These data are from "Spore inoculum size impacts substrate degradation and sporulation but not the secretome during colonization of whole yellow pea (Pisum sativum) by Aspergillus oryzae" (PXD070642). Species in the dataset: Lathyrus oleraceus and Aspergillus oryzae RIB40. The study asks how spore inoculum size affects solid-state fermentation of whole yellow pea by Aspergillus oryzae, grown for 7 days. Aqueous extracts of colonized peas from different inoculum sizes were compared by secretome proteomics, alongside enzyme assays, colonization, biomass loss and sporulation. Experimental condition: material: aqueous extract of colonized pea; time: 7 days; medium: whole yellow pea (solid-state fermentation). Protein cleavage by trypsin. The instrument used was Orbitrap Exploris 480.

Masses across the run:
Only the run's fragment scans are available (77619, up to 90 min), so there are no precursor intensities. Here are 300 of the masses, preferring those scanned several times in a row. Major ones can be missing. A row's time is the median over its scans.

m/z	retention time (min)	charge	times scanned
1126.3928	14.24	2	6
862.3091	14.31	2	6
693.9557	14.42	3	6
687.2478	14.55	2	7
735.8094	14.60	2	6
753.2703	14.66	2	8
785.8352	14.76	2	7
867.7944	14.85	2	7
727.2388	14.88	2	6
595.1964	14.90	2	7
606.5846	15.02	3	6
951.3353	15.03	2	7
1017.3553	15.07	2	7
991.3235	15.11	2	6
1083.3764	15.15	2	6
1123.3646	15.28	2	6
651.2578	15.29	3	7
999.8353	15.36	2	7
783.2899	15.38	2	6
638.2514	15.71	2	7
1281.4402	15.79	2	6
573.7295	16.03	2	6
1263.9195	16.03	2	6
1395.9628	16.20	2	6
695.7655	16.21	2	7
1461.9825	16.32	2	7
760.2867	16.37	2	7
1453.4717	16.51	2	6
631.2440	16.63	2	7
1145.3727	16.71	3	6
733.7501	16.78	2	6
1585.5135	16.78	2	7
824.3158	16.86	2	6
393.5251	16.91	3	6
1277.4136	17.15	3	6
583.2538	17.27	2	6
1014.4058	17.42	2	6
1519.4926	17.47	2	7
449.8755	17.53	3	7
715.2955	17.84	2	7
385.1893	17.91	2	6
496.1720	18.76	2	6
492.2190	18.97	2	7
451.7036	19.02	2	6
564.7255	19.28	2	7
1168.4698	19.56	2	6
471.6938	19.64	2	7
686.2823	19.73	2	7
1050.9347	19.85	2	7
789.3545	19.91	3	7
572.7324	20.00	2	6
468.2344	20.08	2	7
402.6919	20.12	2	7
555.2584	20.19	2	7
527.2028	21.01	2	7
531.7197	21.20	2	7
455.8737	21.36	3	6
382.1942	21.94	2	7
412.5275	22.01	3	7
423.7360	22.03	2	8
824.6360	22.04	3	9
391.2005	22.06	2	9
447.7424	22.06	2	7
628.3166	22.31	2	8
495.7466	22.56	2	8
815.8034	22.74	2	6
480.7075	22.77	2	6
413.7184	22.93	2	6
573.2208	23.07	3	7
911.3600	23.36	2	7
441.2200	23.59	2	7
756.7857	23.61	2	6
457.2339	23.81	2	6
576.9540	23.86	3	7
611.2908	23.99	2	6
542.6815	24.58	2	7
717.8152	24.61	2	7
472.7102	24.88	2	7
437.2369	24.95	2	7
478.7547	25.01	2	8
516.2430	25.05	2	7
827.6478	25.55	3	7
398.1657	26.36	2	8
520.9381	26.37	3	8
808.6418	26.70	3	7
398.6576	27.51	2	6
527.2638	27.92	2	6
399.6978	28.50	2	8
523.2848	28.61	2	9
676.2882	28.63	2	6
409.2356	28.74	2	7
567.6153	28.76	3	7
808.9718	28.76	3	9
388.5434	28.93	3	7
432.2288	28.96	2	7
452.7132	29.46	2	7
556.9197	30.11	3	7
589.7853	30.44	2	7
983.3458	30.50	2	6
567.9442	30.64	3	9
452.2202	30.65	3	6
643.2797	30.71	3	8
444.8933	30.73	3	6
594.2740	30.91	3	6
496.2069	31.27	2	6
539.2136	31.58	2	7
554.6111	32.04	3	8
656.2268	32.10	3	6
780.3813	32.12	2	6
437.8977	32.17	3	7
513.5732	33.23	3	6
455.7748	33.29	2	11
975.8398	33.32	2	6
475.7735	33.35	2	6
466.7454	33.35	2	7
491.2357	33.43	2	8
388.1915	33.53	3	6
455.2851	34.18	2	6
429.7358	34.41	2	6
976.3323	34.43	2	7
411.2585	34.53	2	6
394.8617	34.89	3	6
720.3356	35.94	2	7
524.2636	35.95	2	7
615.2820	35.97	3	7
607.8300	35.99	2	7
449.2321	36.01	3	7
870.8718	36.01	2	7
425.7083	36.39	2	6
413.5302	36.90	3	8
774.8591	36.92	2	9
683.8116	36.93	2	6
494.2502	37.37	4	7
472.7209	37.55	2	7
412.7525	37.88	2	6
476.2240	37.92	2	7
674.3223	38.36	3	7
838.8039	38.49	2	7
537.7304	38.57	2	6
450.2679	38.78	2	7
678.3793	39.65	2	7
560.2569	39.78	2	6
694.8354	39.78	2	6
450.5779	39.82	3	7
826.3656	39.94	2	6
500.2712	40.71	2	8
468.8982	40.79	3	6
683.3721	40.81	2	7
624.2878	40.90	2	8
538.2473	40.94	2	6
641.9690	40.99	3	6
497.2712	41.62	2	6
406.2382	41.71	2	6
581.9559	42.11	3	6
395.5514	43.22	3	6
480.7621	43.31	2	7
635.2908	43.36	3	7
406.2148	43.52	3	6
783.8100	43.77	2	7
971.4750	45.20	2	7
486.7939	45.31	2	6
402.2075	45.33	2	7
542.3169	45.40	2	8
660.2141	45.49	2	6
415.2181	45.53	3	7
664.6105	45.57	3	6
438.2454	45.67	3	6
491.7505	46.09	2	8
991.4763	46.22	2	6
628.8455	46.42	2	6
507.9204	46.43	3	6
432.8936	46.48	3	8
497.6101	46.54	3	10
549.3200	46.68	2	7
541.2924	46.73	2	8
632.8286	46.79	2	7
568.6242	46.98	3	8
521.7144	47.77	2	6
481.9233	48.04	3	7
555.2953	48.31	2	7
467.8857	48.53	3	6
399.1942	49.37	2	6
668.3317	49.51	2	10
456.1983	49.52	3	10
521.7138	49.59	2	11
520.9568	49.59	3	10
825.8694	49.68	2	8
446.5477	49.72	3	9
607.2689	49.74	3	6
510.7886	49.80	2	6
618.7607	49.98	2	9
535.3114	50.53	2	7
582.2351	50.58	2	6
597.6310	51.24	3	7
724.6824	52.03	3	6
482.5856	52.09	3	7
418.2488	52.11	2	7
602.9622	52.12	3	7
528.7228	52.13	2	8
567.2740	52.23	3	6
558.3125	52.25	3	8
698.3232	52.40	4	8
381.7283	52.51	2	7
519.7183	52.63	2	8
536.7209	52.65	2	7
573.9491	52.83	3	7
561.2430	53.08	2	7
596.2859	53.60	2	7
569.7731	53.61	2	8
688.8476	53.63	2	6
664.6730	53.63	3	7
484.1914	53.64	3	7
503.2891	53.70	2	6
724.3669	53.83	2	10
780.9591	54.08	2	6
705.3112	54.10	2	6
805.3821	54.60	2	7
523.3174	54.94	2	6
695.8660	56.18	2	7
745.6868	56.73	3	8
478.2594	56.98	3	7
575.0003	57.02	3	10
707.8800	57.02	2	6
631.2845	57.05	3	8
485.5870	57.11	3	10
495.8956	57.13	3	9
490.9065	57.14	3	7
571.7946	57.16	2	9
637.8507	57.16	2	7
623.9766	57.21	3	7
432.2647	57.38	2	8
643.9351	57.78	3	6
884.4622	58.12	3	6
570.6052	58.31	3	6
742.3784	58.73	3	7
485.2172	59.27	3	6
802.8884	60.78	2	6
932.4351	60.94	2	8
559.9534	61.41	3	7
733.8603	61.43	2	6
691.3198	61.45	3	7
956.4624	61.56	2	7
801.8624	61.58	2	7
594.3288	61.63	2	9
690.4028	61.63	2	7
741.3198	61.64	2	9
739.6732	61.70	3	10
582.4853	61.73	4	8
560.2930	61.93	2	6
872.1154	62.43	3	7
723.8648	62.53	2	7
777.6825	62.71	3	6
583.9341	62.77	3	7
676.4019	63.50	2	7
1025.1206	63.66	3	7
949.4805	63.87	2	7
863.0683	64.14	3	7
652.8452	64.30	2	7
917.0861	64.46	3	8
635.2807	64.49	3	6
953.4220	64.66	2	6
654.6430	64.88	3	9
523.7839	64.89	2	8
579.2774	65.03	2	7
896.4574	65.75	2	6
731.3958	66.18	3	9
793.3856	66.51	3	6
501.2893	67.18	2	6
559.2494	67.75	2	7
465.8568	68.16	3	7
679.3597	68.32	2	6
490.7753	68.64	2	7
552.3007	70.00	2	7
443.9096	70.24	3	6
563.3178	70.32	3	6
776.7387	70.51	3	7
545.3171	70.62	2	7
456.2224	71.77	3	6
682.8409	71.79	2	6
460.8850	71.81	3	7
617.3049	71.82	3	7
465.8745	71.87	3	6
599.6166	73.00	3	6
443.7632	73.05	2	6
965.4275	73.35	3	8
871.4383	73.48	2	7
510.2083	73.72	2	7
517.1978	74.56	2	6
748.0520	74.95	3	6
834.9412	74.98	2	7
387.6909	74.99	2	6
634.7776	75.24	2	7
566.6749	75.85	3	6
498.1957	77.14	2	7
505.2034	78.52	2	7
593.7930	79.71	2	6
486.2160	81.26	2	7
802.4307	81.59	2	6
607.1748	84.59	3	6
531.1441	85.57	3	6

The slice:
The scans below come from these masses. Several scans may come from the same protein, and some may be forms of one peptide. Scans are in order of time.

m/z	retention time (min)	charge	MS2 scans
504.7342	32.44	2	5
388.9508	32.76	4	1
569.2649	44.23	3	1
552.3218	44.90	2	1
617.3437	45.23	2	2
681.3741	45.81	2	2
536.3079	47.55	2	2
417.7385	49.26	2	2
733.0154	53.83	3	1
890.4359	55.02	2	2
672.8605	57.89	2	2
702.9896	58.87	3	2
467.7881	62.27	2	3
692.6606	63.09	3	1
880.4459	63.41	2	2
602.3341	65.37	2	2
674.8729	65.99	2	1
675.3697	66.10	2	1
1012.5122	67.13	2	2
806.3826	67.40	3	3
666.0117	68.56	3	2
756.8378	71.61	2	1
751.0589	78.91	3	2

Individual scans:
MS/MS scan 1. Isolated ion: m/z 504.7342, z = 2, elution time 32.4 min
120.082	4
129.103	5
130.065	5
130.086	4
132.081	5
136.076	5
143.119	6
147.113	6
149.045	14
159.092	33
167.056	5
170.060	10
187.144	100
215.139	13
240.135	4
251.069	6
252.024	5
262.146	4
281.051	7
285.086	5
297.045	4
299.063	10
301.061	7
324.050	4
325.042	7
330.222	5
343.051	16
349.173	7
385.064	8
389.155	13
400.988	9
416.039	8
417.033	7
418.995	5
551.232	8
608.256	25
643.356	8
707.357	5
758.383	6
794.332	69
Candidate peptides:
* TIWGSDSDK	0.99
From: DNA, SC003 (AO090003001342, Q2UJ63)
Marked peaks: y1 +K (147.113); y3 +SD (349.173); y5 +SD (551.232); y6 +G (608.256); y7 +W (794.332); b2 +TI (215.139); y1-H2O (129.103); y1-NH3 (130.086); y7-NH3++ (389.155); a2 (187.144); W immonium (159.092)

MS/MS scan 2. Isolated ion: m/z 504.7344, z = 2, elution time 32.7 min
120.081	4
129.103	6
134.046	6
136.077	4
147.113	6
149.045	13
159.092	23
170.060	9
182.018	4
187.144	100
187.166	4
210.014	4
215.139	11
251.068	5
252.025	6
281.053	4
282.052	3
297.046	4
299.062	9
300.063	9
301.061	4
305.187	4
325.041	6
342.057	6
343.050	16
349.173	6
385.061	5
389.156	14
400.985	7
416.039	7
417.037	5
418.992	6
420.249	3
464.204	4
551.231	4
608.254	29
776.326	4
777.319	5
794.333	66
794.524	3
The same precursor as scan 1 and at about the same time. Shared peaks include scan 1's b2, y1, y3, y5, y6 and y7.
Candidate peptides:
* TIWGSDSDK	0.99
From: DNA, SC003 (AO090003001342, Q2UJ63)
Marked peaks: y1 +K (147.113); y3 +SD (349.173); y4 +D (464.204); y5 +S (551.231); y6 +G (608.254); y7 +W (794.333); b2 +TI (215.139); y1-H2O (129.103); y7-H2O (776.326); y7-NH3++ (389.156); a2 (187.144); W immonium (159.092)

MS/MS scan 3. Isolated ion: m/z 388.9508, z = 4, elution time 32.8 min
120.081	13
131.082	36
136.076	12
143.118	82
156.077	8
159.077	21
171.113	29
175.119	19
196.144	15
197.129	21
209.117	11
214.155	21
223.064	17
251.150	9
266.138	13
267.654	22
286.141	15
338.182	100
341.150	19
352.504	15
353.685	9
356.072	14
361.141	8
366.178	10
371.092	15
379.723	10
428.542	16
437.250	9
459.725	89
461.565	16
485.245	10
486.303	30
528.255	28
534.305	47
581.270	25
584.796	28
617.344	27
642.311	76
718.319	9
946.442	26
Candidate peptides:
* VAVDLHPDRPDYR	0.99
From: DNA, SC020 (AO090020000399, Q2U4C4)
Marked peaks: y1 +R (175.119); y2 +Y (338.182); y5++ +RPD (353.685); y7++ +PD (459.725); y8++ +H (528.255); y8+++ (352.504); y9++ +L (584.796); y10++ +D (642.311); y10+++ (428.542); y11+++ +V (461.565); y12+++ +A (485.245); b2 +VA (171.113); b6-H2O (617.344); a2 (143.118); int LH (251.150); int AVD (286.141); int DLH (366.178); int PDRPD (581.270); Y immonium (136.076)

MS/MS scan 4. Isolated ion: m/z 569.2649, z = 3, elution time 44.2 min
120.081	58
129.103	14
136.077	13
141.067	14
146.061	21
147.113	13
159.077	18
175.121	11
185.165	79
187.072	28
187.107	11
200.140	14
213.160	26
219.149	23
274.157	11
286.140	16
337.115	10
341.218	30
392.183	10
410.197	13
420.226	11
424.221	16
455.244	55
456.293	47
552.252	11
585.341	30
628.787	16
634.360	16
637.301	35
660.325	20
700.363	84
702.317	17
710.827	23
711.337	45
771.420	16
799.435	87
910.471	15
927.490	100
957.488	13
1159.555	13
Candidate peptides:
* ADVFNSDGEHITC[+57.0215]LK	0.99
From: Phosphatidylglycerol/phosphatidylinositol transfer protein (pltp, O94183)
Marked peaks: y1 +K (147.113); y3 +C[+57.0215]L (420.226); y5 +IT (634.360); y6 +H (771.420); y8 +GE (957.488); y10 +SD (1159.555); y11++ +N (637.301); y12++ +F (710.827); b2 +AD (187.072); b3 +V (286.140); y1-H2O (129.103); y11-NH3++ (628.787); y12-NH3++ (702.317); a2 (159.077); F immonium (120.081)

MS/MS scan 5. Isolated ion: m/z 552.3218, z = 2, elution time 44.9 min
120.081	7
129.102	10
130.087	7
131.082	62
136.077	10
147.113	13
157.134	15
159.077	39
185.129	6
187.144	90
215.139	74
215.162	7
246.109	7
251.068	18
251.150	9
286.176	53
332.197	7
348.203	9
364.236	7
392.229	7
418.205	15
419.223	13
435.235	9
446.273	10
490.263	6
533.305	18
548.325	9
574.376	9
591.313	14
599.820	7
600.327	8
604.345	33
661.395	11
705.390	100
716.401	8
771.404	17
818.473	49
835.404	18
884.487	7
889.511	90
Candidate peptides:
* TLAITASGTLR	0.99
From: Phosphatidylglycerol/phosphatidylinositol transfer protein (pltp, O94183)
Marked peaks: y4 (446.273); y5 +S (533.305); y6 +A (604.345); y7 +T (705.390); y8 +I (818.473); y9 +A (889.511); b2 +TL (215.139); b3 +A (286.176); a2 (187.144); int AS-CO (131.082); int LA-CO (157.134); int AS (159.077); int LA (185.129); int SGT (246.109)

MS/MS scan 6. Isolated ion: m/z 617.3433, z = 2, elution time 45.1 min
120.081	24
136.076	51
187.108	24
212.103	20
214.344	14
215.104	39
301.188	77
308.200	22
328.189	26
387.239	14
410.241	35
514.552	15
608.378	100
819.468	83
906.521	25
Candidate peptides:
* VDLSPNPPLPGK	0.90
From: Phosphatidylglycerol/phosphatidylinositol transfer protein (pltp, O94183)
Marked peaks: y3 +PGK (301.188); y6 +PPL (608.378); y8 +PN (819.468); y8++ (410.241); b2 +VD (215.104); b3 +L (328.189); a2 (187.108); int PN (212.103); int PPL (308.200)

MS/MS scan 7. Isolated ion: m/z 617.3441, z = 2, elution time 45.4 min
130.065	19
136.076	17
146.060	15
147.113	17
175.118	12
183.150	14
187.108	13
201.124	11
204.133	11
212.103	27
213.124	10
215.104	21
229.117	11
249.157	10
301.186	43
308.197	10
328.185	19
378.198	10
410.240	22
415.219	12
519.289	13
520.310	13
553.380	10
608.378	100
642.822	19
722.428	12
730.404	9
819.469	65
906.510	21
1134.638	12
Same precursor as scan 6 and at about the same time. Recurring here: that scan's b2, b3, y3, y6, y8 and y8++.
Candidate peptides:
* VDLSPNPPLPGK	0.99
From: Phosphatidylglycerol/phosphatidylinositol transfer protein (pltp, O94183)
Marked peaks: y1 +K (147.113); y2 +G (204.133); y3 +P (301.186); y6 +PPL (608.378); y7 +N (722.428); y8 +P (819.469); y8++ (410.240); y9 +S (906.510); y11 +DL (1134.638); b2 +VD (215.104); b3 +L (328.185); b4 +S (415.219); a2 (187.108); int LS (201.124); int PN (212.103); int DL (229.117); int PPL (308.197)

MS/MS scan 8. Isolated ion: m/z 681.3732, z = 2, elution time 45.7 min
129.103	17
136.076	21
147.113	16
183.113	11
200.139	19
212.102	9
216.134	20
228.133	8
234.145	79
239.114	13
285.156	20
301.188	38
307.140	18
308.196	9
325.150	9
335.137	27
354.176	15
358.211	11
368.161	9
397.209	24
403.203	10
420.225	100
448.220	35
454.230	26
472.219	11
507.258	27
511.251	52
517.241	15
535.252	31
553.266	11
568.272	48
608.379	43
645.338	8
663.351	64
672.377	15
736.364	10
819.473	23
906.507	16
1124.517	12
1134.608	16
Against scan 7, the neutral mass is about 128.06 Da heavier. Recurring here: scan 7's y1, y3, y6, y8 and y9.
Candidate peptides:
* QVDLSPNPPLPGK	0.99
From: Phosphatidylglycerol/phosphatidylinositol transfer protein (pltp, O94183)
Marked peaks: y1 +K (147.113); y3 +PG (301.188); y6 +PPL (608.379); y8 +PN (819.473); y9 +S (906.507); y11 +DL (1134.608); b2 +QV (228.133); y1-H2O (129.103); b3-H2O (325.150); b7-H2O (736.364); a2 (200.139); precursor-H2O++ (672.377); int PPL (308.196)

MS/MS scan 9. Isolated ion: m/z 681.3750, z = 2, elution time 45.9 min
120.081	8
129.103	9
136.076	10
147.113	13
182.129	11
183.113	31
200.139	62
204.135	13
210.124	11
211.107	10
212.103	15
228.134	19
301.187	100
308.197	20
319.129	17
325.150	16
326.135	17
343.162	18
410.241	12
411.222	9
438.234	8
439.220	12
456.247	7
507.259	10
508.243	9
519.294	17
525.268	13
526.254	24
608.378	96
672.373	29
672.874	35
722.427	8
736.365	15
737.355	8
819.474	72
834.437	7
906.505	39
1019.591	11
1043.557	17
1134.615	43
Same precursor as scan 8 and at about the same time. Recurring here: scan 8's b2, y1, y3, y6, y8, y9 and y11.
Candidate peptides:
* QVDLSPNPPLPGK	0.99
From: Phosphatidylglycerol/phosphatidylinositol transfer protein (pltp, O94183)
Marked peaks: y1 +K (147.113); y2 +G (204.135); y3 +P (301.187); y6 +PPL (608.378); y7 +N (722.427); y8 +P (819.474); y8++ (410.241); y9 +S (906.505); y10 +L (1019.591); y11 +D (1134.615); b2 +QV (228.134); b3 +D (343.162); b4 +L (456.247); y1-H2O (129.103); b2-H2O (210.124); b2-NH3 (211.107); b3-H2O (325.150); b3-NH3 (326.135); b4-H2O (438.234); b4-NH3 (439.220); b5-H2O (525.268); b5-NH3 (526.254); b7-H2O (736.365); b10-H2O (1043.557); a2 (200.139); precursor-H2O++ (672.373); int PN (212.103); int PPL (308.197); int PNPPL (519.294); precursor-H2O++ iso1 (672.874)

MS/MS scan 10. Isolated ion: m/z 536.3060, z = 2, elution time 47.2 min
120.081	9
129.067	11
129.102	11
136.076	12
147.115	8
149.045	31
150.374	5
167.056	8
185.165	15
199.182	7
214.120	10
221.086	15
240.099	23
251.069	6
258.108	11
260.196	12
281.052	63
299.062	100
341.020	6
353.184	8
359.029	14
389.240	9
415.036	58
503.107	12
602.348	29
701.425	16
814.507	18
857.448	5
Candidate peptides:
* EQLVNVELK	0.99
From: Phosphatidylglycerol/phosphatidylinositol transfer protein (pltp, O94183)
Marked peaks: y1 +K (147.115); y2 +L (260.196); y3 +E (389.240); y5 +NV (602.348); y6 +V (701.425); y7 +L (814.507); b2 +EQ (258.108); y1-H2O (129.102); b2-H2O (240.099); b3-H2O (353.184)

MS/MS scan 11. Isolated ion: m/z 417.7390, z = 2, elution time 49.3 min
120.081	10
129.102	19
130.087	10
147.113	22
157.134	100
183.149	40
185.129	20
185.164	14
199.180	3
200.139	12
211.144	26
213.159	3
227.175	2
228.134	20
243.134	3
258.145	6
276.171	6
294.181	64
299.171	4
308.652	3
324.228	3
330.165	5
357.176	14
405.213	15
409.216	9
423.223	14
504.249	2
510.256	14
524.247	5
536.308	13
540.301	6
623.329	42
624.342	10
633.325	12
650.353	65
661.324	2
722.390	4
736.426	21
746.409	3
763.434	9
Candidate peptides:
* ALNIEFK	0.99
From: Phosphatidylglycerol/phosphatidylinositol transfer protein (pltp, O94183)
Marked peaks: y1 +K (147.113); y2 +F (294.181); y3 +E (423.223); y4 +I (536.308); y5 +N (650.353); y6 +L (763.434); b2 +AL (185.129); b3 +N (299.171); y1-H2O (129.102); y1-NH3 (130.087); y2-H2O (276.171); y3-H2O (405.213); y5-NH3 (633.325); y6-NH3 (746.409); a2 (157.134); int LN-CO (200.139); int LN (228.134); int IE (243.134); int NIE (357.176); int NIEF (504.249); F immonium (120.081)

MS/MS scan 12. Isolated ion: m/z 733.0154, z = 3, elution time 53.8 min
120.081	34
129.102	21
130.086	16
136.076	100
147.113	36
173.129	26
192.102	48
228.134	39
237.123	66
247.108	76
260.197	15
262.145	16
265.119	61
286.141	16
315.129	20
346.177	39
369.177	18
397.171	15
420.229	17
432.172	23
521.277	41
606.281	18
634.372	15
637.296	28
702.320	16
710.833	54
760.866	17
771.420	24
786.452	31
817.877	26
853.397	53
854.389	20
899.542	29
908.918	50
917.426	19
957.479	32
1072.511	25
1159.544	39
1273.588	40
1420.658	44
Against scan 4, this peptide measures about 491.25 Da heavier. Shared peaks include scan 4's y1, y3, y6, y8, y10, y11++ and y12++.
Candidate peptides:
* YTVQADVFNSDGEHITC[+57.0215]LK	0.99
From: Phosphatidylglycerol/phosphatidylinositol transfer protein (pltp, O94183)
Marked peaks: y1 +K (147.113); y2 +L (260.197); y3 +C[+57.0215] (420.229); y4 +T (521.277); y6 +HI (771.420); y8 +GE (957.479); y9 +D (1072.511); y10 +S (1159.544); y11 +N (1273.588); y11++ (637.296); y12 +F (1420.658); y12++ (710.833); y14++ +DV (817.877); y15++ +A (853.397); y16++ +Q (917.426); b2 +YT (265.119); y1-H2O (129.102); y1-NH3 (130.086); y12-NH3++ (702.320); y16-NH3++ (908.918); b2-H2O (247.108); b3-H2O (346.177); a2 (237.123); int VQ (228.134); int ADV (286.141); int QAD (315.129); F immonium (120.081); Y immonium (136.076)

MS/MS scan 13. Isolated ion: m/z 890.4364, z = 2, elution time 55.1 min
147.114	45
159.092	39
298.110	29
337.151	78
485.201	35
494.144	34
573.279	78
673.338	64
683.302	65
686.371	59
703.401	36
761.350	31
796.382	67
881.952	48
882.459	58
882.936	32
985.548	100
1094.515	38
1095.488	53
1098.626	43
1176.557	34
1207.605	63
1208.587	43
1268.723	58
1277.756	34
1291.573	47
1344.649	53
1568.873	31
Candidate peptides: no reliable match

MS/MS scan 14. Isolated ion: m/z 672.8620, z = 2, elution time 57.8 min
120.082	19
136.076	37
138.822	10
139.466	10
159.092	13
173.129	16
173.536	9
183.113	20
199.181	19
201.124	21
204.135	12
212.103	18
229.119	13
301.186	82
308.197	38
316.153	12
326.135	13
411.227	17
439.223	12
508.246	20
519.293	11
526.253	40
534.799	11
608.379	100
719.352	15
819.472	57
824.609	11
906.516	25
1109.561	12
Compared with scan 8, the neutral mass is about 17.02 Da lighter. Recurring here: that scan's y3, y6, y8 and y9.
Candidate peptides:
* [-17.0265]-QVDLSPNPPLPGK	0.99
From: Phosphatidylglycerol/phosphatidylinositol transfer protein (pltp, O94183)
Marked peaks: y2 +GK (204.135); y3 +P (301.186); y6 +PPL (608.379); y8 +PN (819.472); y9 +S (906.516); b3 +[-17.0265]-QVD (326.135); b4 +L (439.223); b5 +S (526.253); b5-H2O (508.246); a2 (183.113); a4 (411.227); int LS-CO (173.129); int LS (201.124); int PN (212.103); int DL (229.119); int PPL (308.197); int DLS (316.153); int PNPPL (519.293)

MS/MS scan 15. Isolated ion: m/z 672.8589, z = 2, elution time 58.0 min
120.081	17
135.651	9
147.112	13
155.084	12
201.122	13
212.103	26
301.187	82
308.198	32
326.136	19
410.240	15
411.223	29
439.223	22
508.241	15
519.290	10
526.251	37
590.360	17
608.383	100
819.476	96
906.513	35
The same precursor as scan 14 and at about the same time. The peaks in common include scan 14's b3, b4, b5, y3, y6, y8 and y9.
Candidate peptides:
* [-17.0265]-QVDLSPNPPLPGK	0.99
From: Phosphatidylglycerol/phosphatidylinositol transfer protein (pltp, O94183)
Marked peaks: y1 +K (147.112); y3 +PG (301.187); y6 +PPL (608.383); y8 +PN (819.476); y8++ (410.240); y9 +S (906.513); b3 +[-17.0265]-QVD (326.136); b4 +L (439.223); b5 +S (526.251); b5-H2O (508.241); a4 (411.223); int PG (155.084); int LS (201.122); int PN (212.103); int PPL (308.198)

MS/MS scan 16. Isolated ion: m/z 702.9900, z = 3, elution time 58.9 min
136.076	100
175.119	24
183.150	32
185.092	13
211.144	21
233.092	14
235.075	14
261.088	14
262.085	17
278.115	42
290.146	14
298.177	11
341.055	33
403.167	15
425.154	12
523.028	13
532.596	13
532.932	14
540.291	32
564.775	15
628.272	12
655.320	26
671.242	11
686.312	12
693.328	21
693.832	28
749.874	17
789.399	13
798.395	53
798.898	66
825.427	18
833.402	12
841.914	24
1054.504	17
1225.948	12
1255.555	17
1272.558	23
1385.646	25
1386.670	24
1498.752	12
Candidate peptides:
* YNM[+15.9949]SPIIW[+31.9898]DNGLDHLDR	0.90
From: DNA, SC003 (AO090003001342, Q2UJ63)
Marked peaks: y1 +R (175.119); y2 +D (290.146); y4 +HL (540.291); y5 +D (655.320); y7 +GL (825.427); y9 +DN (1054.504); y10 +W[+31.9898] (1272.558); y11 +I (1385.646); y11++ (693.328); y12 +I (1498.752); y12++ (749.874); y13++ +P (798.395); y14++ +S (841.914); b2 +YN (278.115); b3 +M[+15.9949] (425.154); y10-NH3 (1255.555); y10-NH3++ (628.272); y13-H2O++ (789.399); y14-NH3++ (833.402); b2-NH3 (261.088); int PI-CO (183.150); int SP (185.092); int PI (211.144); int M[+15.9949]S (235.075); int NM[+15.9949] (262.085); int SPI (298.177); Y immonium (136.076); y11++ iso1 (693.832); y13++ iso1 (798.898)

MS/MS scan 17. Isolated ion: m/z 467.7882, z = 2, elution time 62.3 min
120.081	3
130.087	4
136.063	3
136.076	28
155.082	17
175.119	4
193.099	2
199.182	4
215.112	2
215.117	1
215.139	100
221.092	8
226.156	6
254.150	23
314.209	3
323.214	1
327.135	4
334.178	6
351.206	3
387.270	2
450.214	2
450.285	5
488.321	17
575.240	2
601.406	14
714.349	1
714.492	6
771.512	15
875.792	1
Candidate peptides:
* YGLITLVR	0.99
From: Phosphatidylglycerol/phosphatidylinositol transfer protein (pltp, O94183)
Marked peaks: y1 +R (175.119); y3 +LV (387.270); y4 +T (488.321); y5 +I (601.406); y6 +L (714.492); y7 +G (771.512); b2 +YG (221.092); b3 +L (334.178); a2 (193.099); int TLV (314.209); Y immonium (136.076)

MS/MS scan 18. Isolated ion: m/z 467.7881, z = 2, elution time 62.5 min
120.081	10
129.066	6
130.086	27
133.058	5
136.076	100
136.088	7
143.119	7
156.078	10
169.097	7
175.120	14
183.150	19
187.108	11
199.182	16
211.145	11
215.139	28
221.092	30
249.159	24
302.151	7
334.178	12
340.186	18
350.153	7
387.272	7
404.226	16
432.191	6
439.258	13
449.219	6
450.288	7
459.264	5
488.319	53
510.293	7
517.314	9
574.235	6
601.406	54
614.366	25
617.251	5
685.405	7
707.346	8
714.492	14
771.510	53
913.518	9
The same precursor as scan 17 and at about the same time. Shared peaks include that scan's b2, b3, y1, y3, y4, y5, y6 and y7.
Candidate peptides:
* YGLITLVR	0.99
From: Phosphatidylglycerol/phosphatidylinositol transfer protein (pltp, O94183)
Marked peaks: y1 +R (175.120); y3 +LV (387.272); y4 +T (488.319); y5 +I (601.406); y6 +L (714.492); y7 +G (771.510); b2 +YG (221.092); b3 +L (334.178); int IT (215.139); Y immonium (136.076)

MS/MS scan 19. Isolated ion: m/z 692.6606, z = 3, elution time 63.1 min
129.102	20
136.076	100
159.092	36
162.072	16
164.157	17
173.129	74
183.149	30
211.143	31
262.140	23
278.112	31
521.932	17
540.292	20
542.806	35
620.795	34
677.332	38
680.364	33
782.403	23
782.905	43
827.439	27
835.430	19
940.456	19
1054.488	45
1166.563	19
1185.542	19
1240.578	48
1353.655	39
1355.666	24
Candidate peptides:
* YNM[+15.9949]SPIIWDNGLDHLDR with an M+1 precursor	0.90
From: DNA, SC003 (AO090003001342, Q2UJ63)
Marked peaks: y4 (540.292); y9 (1054.488); y10 +W (1240.578); y10++ (620.795); y11 +I (1353.655); y11++ (677.332); y13++ +PI (782.403); b2 +YN (278.112); int PI-CO (183.149); int PI (211.143); Y immonium (136.076); W immonium (159.092); y13++ iso1 (782.905)

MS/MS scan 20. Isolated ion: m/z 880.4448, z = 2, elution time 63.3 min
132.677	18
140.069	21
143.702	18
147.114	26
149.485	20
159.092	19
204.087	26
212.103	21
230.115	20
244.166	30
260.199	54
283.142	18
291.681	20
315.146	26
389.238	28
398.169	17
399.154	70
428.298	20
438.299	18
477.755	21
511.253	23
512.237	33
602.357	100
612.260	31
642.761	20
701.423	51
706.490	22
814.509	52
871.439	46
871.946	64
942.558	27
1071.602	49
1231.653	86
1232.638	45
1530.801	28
Against scan 10, this peptide measures about 688.28 Da heavier. Recurring here: that scan's y1, y2, y3, y5, y6 and y7.
Candidate peptides:
* QTADLC[+57.0215]EQLVNVELK	0.99
From: Phosphatidylglycerol/phosphatidylinositol transfer protein (pltp, O94183)
Marked peaks: y1 +K (147.114); y2 +L (260.199); y3 +E (389.238); y5 +NV (602.357); y6 +V (701.423); y7 +L (814.509); y8 +Q (942.558); y9 +E (1071.602); y10 +C[+57.0215] (1231.653); y13 +ADL (1530.801); b2 +QT (230.115); b2-H2O (212.103); b3-H2O (283.142); b4-H2O (398.169); b4-NH3 (399.154); b5-H2O (511.253); b5-NH3 (512.237); precursor-H2O++ (871.439); precursor-NH3++ (871.946)

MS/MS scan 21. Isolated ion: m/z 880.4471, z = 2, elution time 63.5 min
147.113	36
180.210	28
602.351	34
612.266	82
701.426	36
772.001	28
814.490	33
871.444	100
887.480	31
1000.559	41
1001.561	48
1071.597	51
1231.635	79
Same precursor as scan 20 and at about the same time. Recurring here: that scan's y1, y5, y6, y7, y9 and y10.
Candidate peptides:
* QTADLC[+57.0215]EQLVNVELK	0.90
From: Phosphatidylglycerol/phosphatidylinositol transfer protein (pltp, O94183)
Marked peaks: y1 +K (147.113); y5 (602.351); y6 +V (701.426); y7 +L (814.490); y9 +EQ (1071.597); y10 +C[+57.0215] (1231.635); precursor-H2O++ (871.444)

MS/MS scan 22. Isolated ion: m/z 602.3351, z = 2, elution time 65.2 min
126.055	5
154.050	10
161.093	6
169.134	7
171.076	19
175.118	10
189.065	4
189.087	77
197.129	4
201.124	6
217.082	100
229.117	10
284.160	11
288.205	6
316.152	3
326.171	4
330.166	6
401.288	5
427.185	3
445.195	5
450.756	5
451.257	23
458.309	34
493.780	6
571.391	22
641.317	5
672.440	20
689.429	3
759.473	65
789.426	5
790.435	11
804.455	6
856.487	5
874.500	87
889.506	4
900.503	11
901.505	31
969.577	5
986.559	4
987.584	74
Candidate peptides:
* SELDSTLGLLR	0.99
From: DNA, SC003 (AO090003001342, Q2UJ63)
Marked peaks: y1 +R (175.118); y2 +L (288.205); y3 +L (401.288); y4 +G (458.309); y5 +L (571.391); y6 +T (672.440); y7 +S (759.473); y8 +D (874.500); y9 +L (987.584); b2 +SE (217.082); b3 +L (330.166); b4 +D (445.195); y8-H2O (856.487); y9-H2O (969.577); b4-H2O (427.185); a2 (189.087); int LD-CO (201.124); int LD (229.117); int LDS (316.152)

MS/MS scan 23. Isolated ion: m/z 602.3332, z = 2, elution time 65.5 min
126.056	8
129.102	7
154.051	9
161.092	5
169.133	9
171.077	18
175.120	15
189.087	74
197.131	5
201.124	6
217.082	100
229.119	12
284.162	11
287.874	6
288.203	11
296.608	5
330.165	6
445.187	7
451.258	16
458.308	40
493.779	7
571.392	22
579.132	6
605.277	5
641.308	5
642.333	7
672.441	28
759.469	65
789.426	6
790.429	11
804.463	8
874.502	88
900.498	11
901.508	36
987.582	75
The same precursor as scan 22 and at about the same time. Recurring here: scan 22's y1, y2, y4, y5, y6, y7, y8 and y9.
Candidate peptides:
* SELDSTLGLLR	0.99
From: DNA, SC003 (AO090003001342, Q2UJ63)
Marked peaks: y1 +R (175.120); y2 +L (288.203); y4 +GL (458.308); y5 +L (571.392); y6 +T (672.441); y7 +S (759.469); y8 +D (874.502); y9 +L (987.582); b2 +SE (217.082); b3 +L (330.165); a2 (189.087); int LD-CO (201.124); int LD (229.119)

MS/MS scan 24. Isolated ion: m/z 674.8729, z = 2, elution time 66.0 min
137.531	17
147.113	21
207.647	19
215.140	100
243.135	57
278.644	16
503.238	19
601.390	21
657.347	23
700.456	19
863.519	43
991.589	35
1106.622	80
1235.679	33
Candidate peptides:
* IEDGAYVLLEVK	0.99
From: Phosphatidylglycerol/phosphatidylinositol transfer protein (pltp, O94183)
Marked peaks: y1 +K (147.113); y5 (601.390); y6 +V (700.456); y7 +Y (863.519); y9 +GA (991.589); y10 +D (1106.622); b2 +IE (243.135); a2 (215.140)

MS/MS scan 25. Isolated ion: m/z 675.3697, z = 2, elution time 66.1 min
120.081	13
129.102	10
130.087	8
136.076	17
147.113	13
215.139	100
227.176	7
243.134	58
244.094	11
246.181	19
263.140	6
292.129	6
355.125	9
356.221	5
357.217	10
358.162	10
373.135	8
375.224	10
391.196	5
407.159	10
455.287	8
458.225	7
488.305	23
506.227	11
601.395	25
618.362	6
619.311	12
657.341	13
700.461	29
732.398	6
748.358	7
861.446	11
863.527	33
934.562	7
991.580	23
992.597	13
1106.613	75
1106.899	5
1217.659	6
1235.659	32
Candidate peptides:
* IEDGAYVLLEVK with an M+1 precursor	0.99
From: Phosphatidylglycerol/phosphatidylinositol transfer protein (pltp, O94183)
Marked peaks: y1 +K (147.113); y2 +V (246.181); y3 +E (375.224); y4 +L (488.305); y5 +L (601.395); y6 +V (700.461); y7 +Y (863.527); y8 +A (934.562); y9 +G (991.580); y10 +D (1106.613); y11 +E (1235.659); b2 +IE (243.134); b3 +D (358.162); b7 (748.358); b8 +L (861.446); y1-H2O (129.102); y1-NH3 (130.087); y3-H2O (357.217); y11-H2O (1217.659); a2 (215.139); int LL (227.176); int DGA (244.094); int YV (263.140); int GAY (292.129); int LLE (356.221); int EDGA (373.135); int GAYV (391.196); int DGAY (407.159); int VLLE (455.287); Y immonium (136.076)

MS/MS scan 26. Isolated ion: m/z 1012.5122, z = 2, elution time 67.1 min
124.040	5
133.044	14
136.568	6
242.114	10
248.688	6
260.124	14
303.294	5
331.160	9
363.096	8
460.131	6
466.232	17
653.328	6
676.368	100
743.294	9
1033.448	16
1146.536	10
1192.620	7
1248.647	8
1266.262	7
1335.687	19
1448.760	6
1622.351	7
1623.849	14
Candidate peptides:
* TSAAASSISGSDLSIPITW[+31.9898]K	0.40
From: DNA, SC003 (AO090003001342, Q2UJ63), if the peptide is right
Marked peaks: y3 +TW[+31.9898]K (466.232); y5 +PI (676.368); y11 (1248.647); y12 +S (1335.687); y13 +I (1448.760); b3 +TSA (260.124); b4 +A (331.160); b3-H2O (242.114)

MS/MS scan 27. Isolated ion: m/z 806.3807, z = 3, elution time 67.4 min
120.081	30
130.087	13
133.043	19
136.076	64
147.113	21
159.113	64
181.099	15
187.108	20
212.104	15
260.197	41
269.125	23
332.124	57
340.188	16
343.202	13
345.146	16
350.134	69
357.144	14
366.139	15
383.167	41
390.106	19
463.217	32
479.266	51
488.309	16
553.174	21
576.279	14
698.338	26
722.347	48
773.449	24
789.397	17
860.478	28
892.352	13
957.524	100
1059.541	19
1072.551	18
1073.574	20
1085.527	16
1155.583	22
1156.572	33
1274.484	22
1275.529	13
Candidate peptides:
* SVPGNNPLEYC[+57.0215]NDPSGDILDIK	0.90
From: Phosphatidylglycerol/phosphatidylinositol transfer protein (pltp, O94183)
Marked peaks: y1 +K (147.113); y2 +I (260.197); y4 +LD (488.309); y7 +GDI (773.449); y8 +S (860.478); y9 +P (957.524); y9++ (479.266); y10 +D (1072.551); b2 +SV (187.108); y1-NH3 (130.087); a2 (159.113); int NP (212.104); int PGN (269.125); int PLE (340.188); int PGNN (383.167); int C[+57.0215]ND (390.106); int YC[+57.0215]ND (553.174); C(cam) immonium (133.043); Y immonium (136.076)

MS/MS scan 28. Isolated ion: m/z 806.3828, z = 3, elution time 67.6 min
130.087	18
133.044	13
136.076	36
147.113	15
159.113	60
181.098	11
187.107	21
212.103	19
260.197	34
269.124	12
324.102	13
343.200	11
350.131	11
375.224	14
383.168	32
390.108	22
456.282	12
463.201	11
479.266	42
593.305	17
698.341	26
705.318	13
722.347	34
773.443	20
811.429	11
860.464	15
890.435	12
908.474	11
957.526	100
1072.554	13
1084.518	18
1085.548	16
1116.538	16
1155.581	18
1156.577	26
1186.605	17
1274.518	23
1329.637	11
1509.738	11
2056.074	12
Same precursor as scan 27 and at about the same time. The peaks in common include scan 27's b2, y1, y2, y7, y9, y9++ and y10.
Candidate peptides:
* SVPGNNPLEYC[+57.0215]NDPSGDILDIK	0.90
From: Phosphatidylglycerol/phosphatidylinositol transfer protein (pltp, O94183)
Marked peaks: y1 +K (147.113); y2 +I (260.197); y3 +D (375.224); y7 (773.443); y9 +PS (957.526); y9++ (479.266); y10 +D (1072.554); y11 +N (1186.605); b2 +SV (187.107); y1-NH3 (130.087); b9-H2O (890.435); a2 (159.113); int NP (212.103); int PGN (269.124); int YC[+57.0215] (324.102); int PGNN (383.168); int C[+57.0215]ND (390.108); int PGNNPL (593.305); C(cam) immonium (133.044); Y immonium (136.076)

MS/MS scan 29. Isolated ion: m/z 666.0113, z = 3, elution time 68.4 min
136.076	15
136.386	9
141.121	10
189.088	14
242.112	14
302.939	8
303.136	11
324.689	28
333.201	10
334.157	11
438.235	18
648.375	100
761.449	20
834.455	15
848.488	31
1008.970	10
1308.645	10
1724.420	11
Candidate peptides:
* TSAAASSISGSDLSIPITW[+3.9949]K	0.40
From: DNA, SC003 (AO090003001342, Q2UJ63), if the peptide is right
Marked peaks: y3 +TW[+3.9949]K (438.235); y5 +PI (648.375); y5++ (324.689); y6 +I (761.449); y7 +S (848.488); b2 +TS (189.088); b3-H2O (242.112)

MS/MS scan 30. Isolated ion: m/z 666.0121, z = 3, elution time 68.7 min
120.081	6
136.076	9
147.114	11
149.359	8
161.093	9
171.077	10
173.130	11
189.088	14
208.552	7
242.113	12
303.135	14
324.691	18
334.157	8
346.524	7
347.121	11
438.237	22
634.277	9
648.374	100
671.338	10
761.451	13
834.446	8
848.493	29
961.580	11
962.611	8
Candidate peptides:
* TSAAASSISGSDLSIPITW[+3.9949]K	0.40
From: DNA, SC003 (AO090003001342, Q2UJ63), if the peptide is right
Marked peaks: y1 +K (147.114); y3 +TW[+3.9949] (438.237); y5 +PI (648.374); y5++ (324.691); y7 +SI (848.493); y8 +L (961.580); b2 +TS (189.088); b2-H2O (171.077); b3-H2O (242.113); b8-H2O (671.338); a2 (161.093); int SGSD (347.121)

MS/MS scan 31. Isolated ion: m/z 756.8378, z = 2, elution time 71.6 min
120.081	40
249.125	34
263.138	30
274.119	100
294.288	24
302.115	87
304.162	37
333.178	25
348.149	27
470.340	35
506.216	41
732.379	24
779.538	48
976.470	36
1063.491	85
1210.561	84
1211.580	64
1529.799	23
Candidate peptides:
* DWFSDELISDER with an M+1 precursor	0.99
From: DNA, SC020 (AO090020000399, Q2U4C4)
Marked peaks: y2 +ER (304.162); y4 +SD (506.216); y6 +LI (732.379); y8 +DE (976.470); y9 +S (1063.491); y10 +F (1210.561); b2 +DW (302.115); a2 (274.119); F immonium (120.081)

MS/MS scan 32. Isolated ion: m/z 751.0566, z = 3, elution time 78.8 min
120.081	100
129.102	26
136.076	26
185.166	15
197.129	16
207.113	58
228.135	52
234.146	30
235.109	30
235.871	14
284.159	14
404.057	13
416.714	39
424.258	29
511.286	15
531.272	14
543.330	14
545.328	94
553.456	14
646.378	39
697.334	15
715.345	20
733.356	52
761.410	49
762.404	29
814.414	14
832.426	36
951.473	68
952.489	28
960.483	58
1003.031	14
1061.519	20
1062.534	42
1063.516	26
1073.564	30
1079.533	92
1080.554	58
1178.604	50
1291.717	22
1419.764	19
Candidate peptides:
* FSSGASPVVQLVQW[+3.9949]DTPTLSK	0.90
From: DNA, SC003 (AO090003001342, Q2UJ63)
Marked peaks: y2 +SK (234.146); y5 +PTL (545.328); y6 +T (646.378); y7 +D (761.410); y8 +W[+3.9949] (951.473); y9 +Q (1079.533); y10 +V (1178.604); y12 +QL (1419.764); b2 +FS (235.109); b8 (733.356); b9 +V (832.426); b10 +Q (960.483); b11 +L (1073.564); y1-H2O (129.102); y9-H2O (1061.519); y9-H2O++ (531.272); b8-H2O (715.345); b9-H2O (814.414); a2 (207.113); int PV (197.129); int VQ (228.135); int SPV (284.159); int PVVQ (424.258); F immonium (120.081)

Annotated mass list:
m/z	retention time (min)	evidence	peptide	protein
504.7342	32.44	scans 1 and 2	TIWGSDSDK	DNA, SC003 (Q2UJ63)
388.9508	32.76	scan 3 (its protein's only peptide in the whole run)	VAVDLHPDRPDYR	DNA, SC020 (Q2U4C4) (rests on one peptide)
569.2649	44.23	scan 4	ADVFNSDGEHITC[+57.0215]LK	pltp
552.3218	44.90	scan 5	TLAITASGTLR	pltp
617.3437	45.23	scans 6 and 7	VDLSPNPPLPGK	pltp
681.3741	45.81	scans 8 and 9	QVDLSPNPPLPGK	pltp
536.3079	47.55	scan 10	EQLVNVELK	pltp
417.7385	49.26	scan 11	ALNIEFK	pltp
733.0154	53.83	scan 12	YTVQADVFNSDGEHITC[+57.0215]LK	pltp
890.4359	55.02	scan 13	not assigned	-
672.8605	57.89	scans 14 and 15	[-17.0265]-QVDLSPNPPLPGK	pltp
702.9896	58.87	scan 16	YNM[+15.9949]SPIIW[+31.9898]DNGLDHLDR	DNA, SC003 (Q2UJ63)
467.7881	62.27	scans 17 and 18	YGLITLVR	pltp
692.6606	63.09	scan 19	YNM[+15.9949]SPIIWDNGLDHLDR with an M+1 precursor	DNA, SC003 (Q2UJ63)
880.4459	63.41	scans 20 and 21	QTADLC[+57.0215]EQLVNVELK	pltp
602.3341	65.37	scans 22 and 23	SELDSTLGLLR	DNA, SC003 (Q2UJ63)
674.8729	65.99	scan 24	IEDGAYVLLEVK	pltp
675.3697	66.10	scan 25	IEDGAYVLLEVK with an M+1 precursor	pltp
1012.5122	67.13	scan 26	TSAAASSISGSDLSIPITW[+31.9898]K (only a guess)	DNA, SC003 (Q2UJ63), if the peptide is right
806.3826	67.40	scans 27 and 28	SVPGNNPLEYC[+57.0215]NDPSGDILDIK	pltp
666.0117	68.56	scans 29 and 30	TSAAASSISGSDLSIPITW[+3.9949]K (only a guess)	DNA, SC003 (Q2UJ63), if the peptide is right
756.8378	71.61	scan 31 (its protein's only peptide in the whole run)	DWFSDELISDER with an M+1 precursor	DNA, SC020 (Q2U4C4) (rests on one peptide)
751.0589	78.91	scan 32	FSSGASPVVQLVQW[+3.9949]DTPTLSK	DNA, SC003 (Q2UJ63)

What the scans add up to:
- Scans 1, 2, 16, 19, 22, 23 and 32: 4 peptides of DNA, SC003 (AO090003001342, Q2UJ63). These scans cover residues 9-28, 67-83 and 197-217 of its 287 residues. Scans 26, 29 and 30 may belong here too.
- Scans 3 and 31: 2 peptides of DNA, SC020 (AO090020000399, Q2U4C4). These scans cover residues 15-27 and 96-107 of its 211 residues.
- Scans 4, 5, 6, 7, 8, 9, 10, 11, 12, 14, 15, 17, 18, 20, 21, 24, 25, 27 and 28: 11 peptides of Phosphatidylglycerol/phosphatidylinositol transfer protein (pltp, O94183). These scans cover residues 40-85, 88-122 and 147-172 of its 175 residues.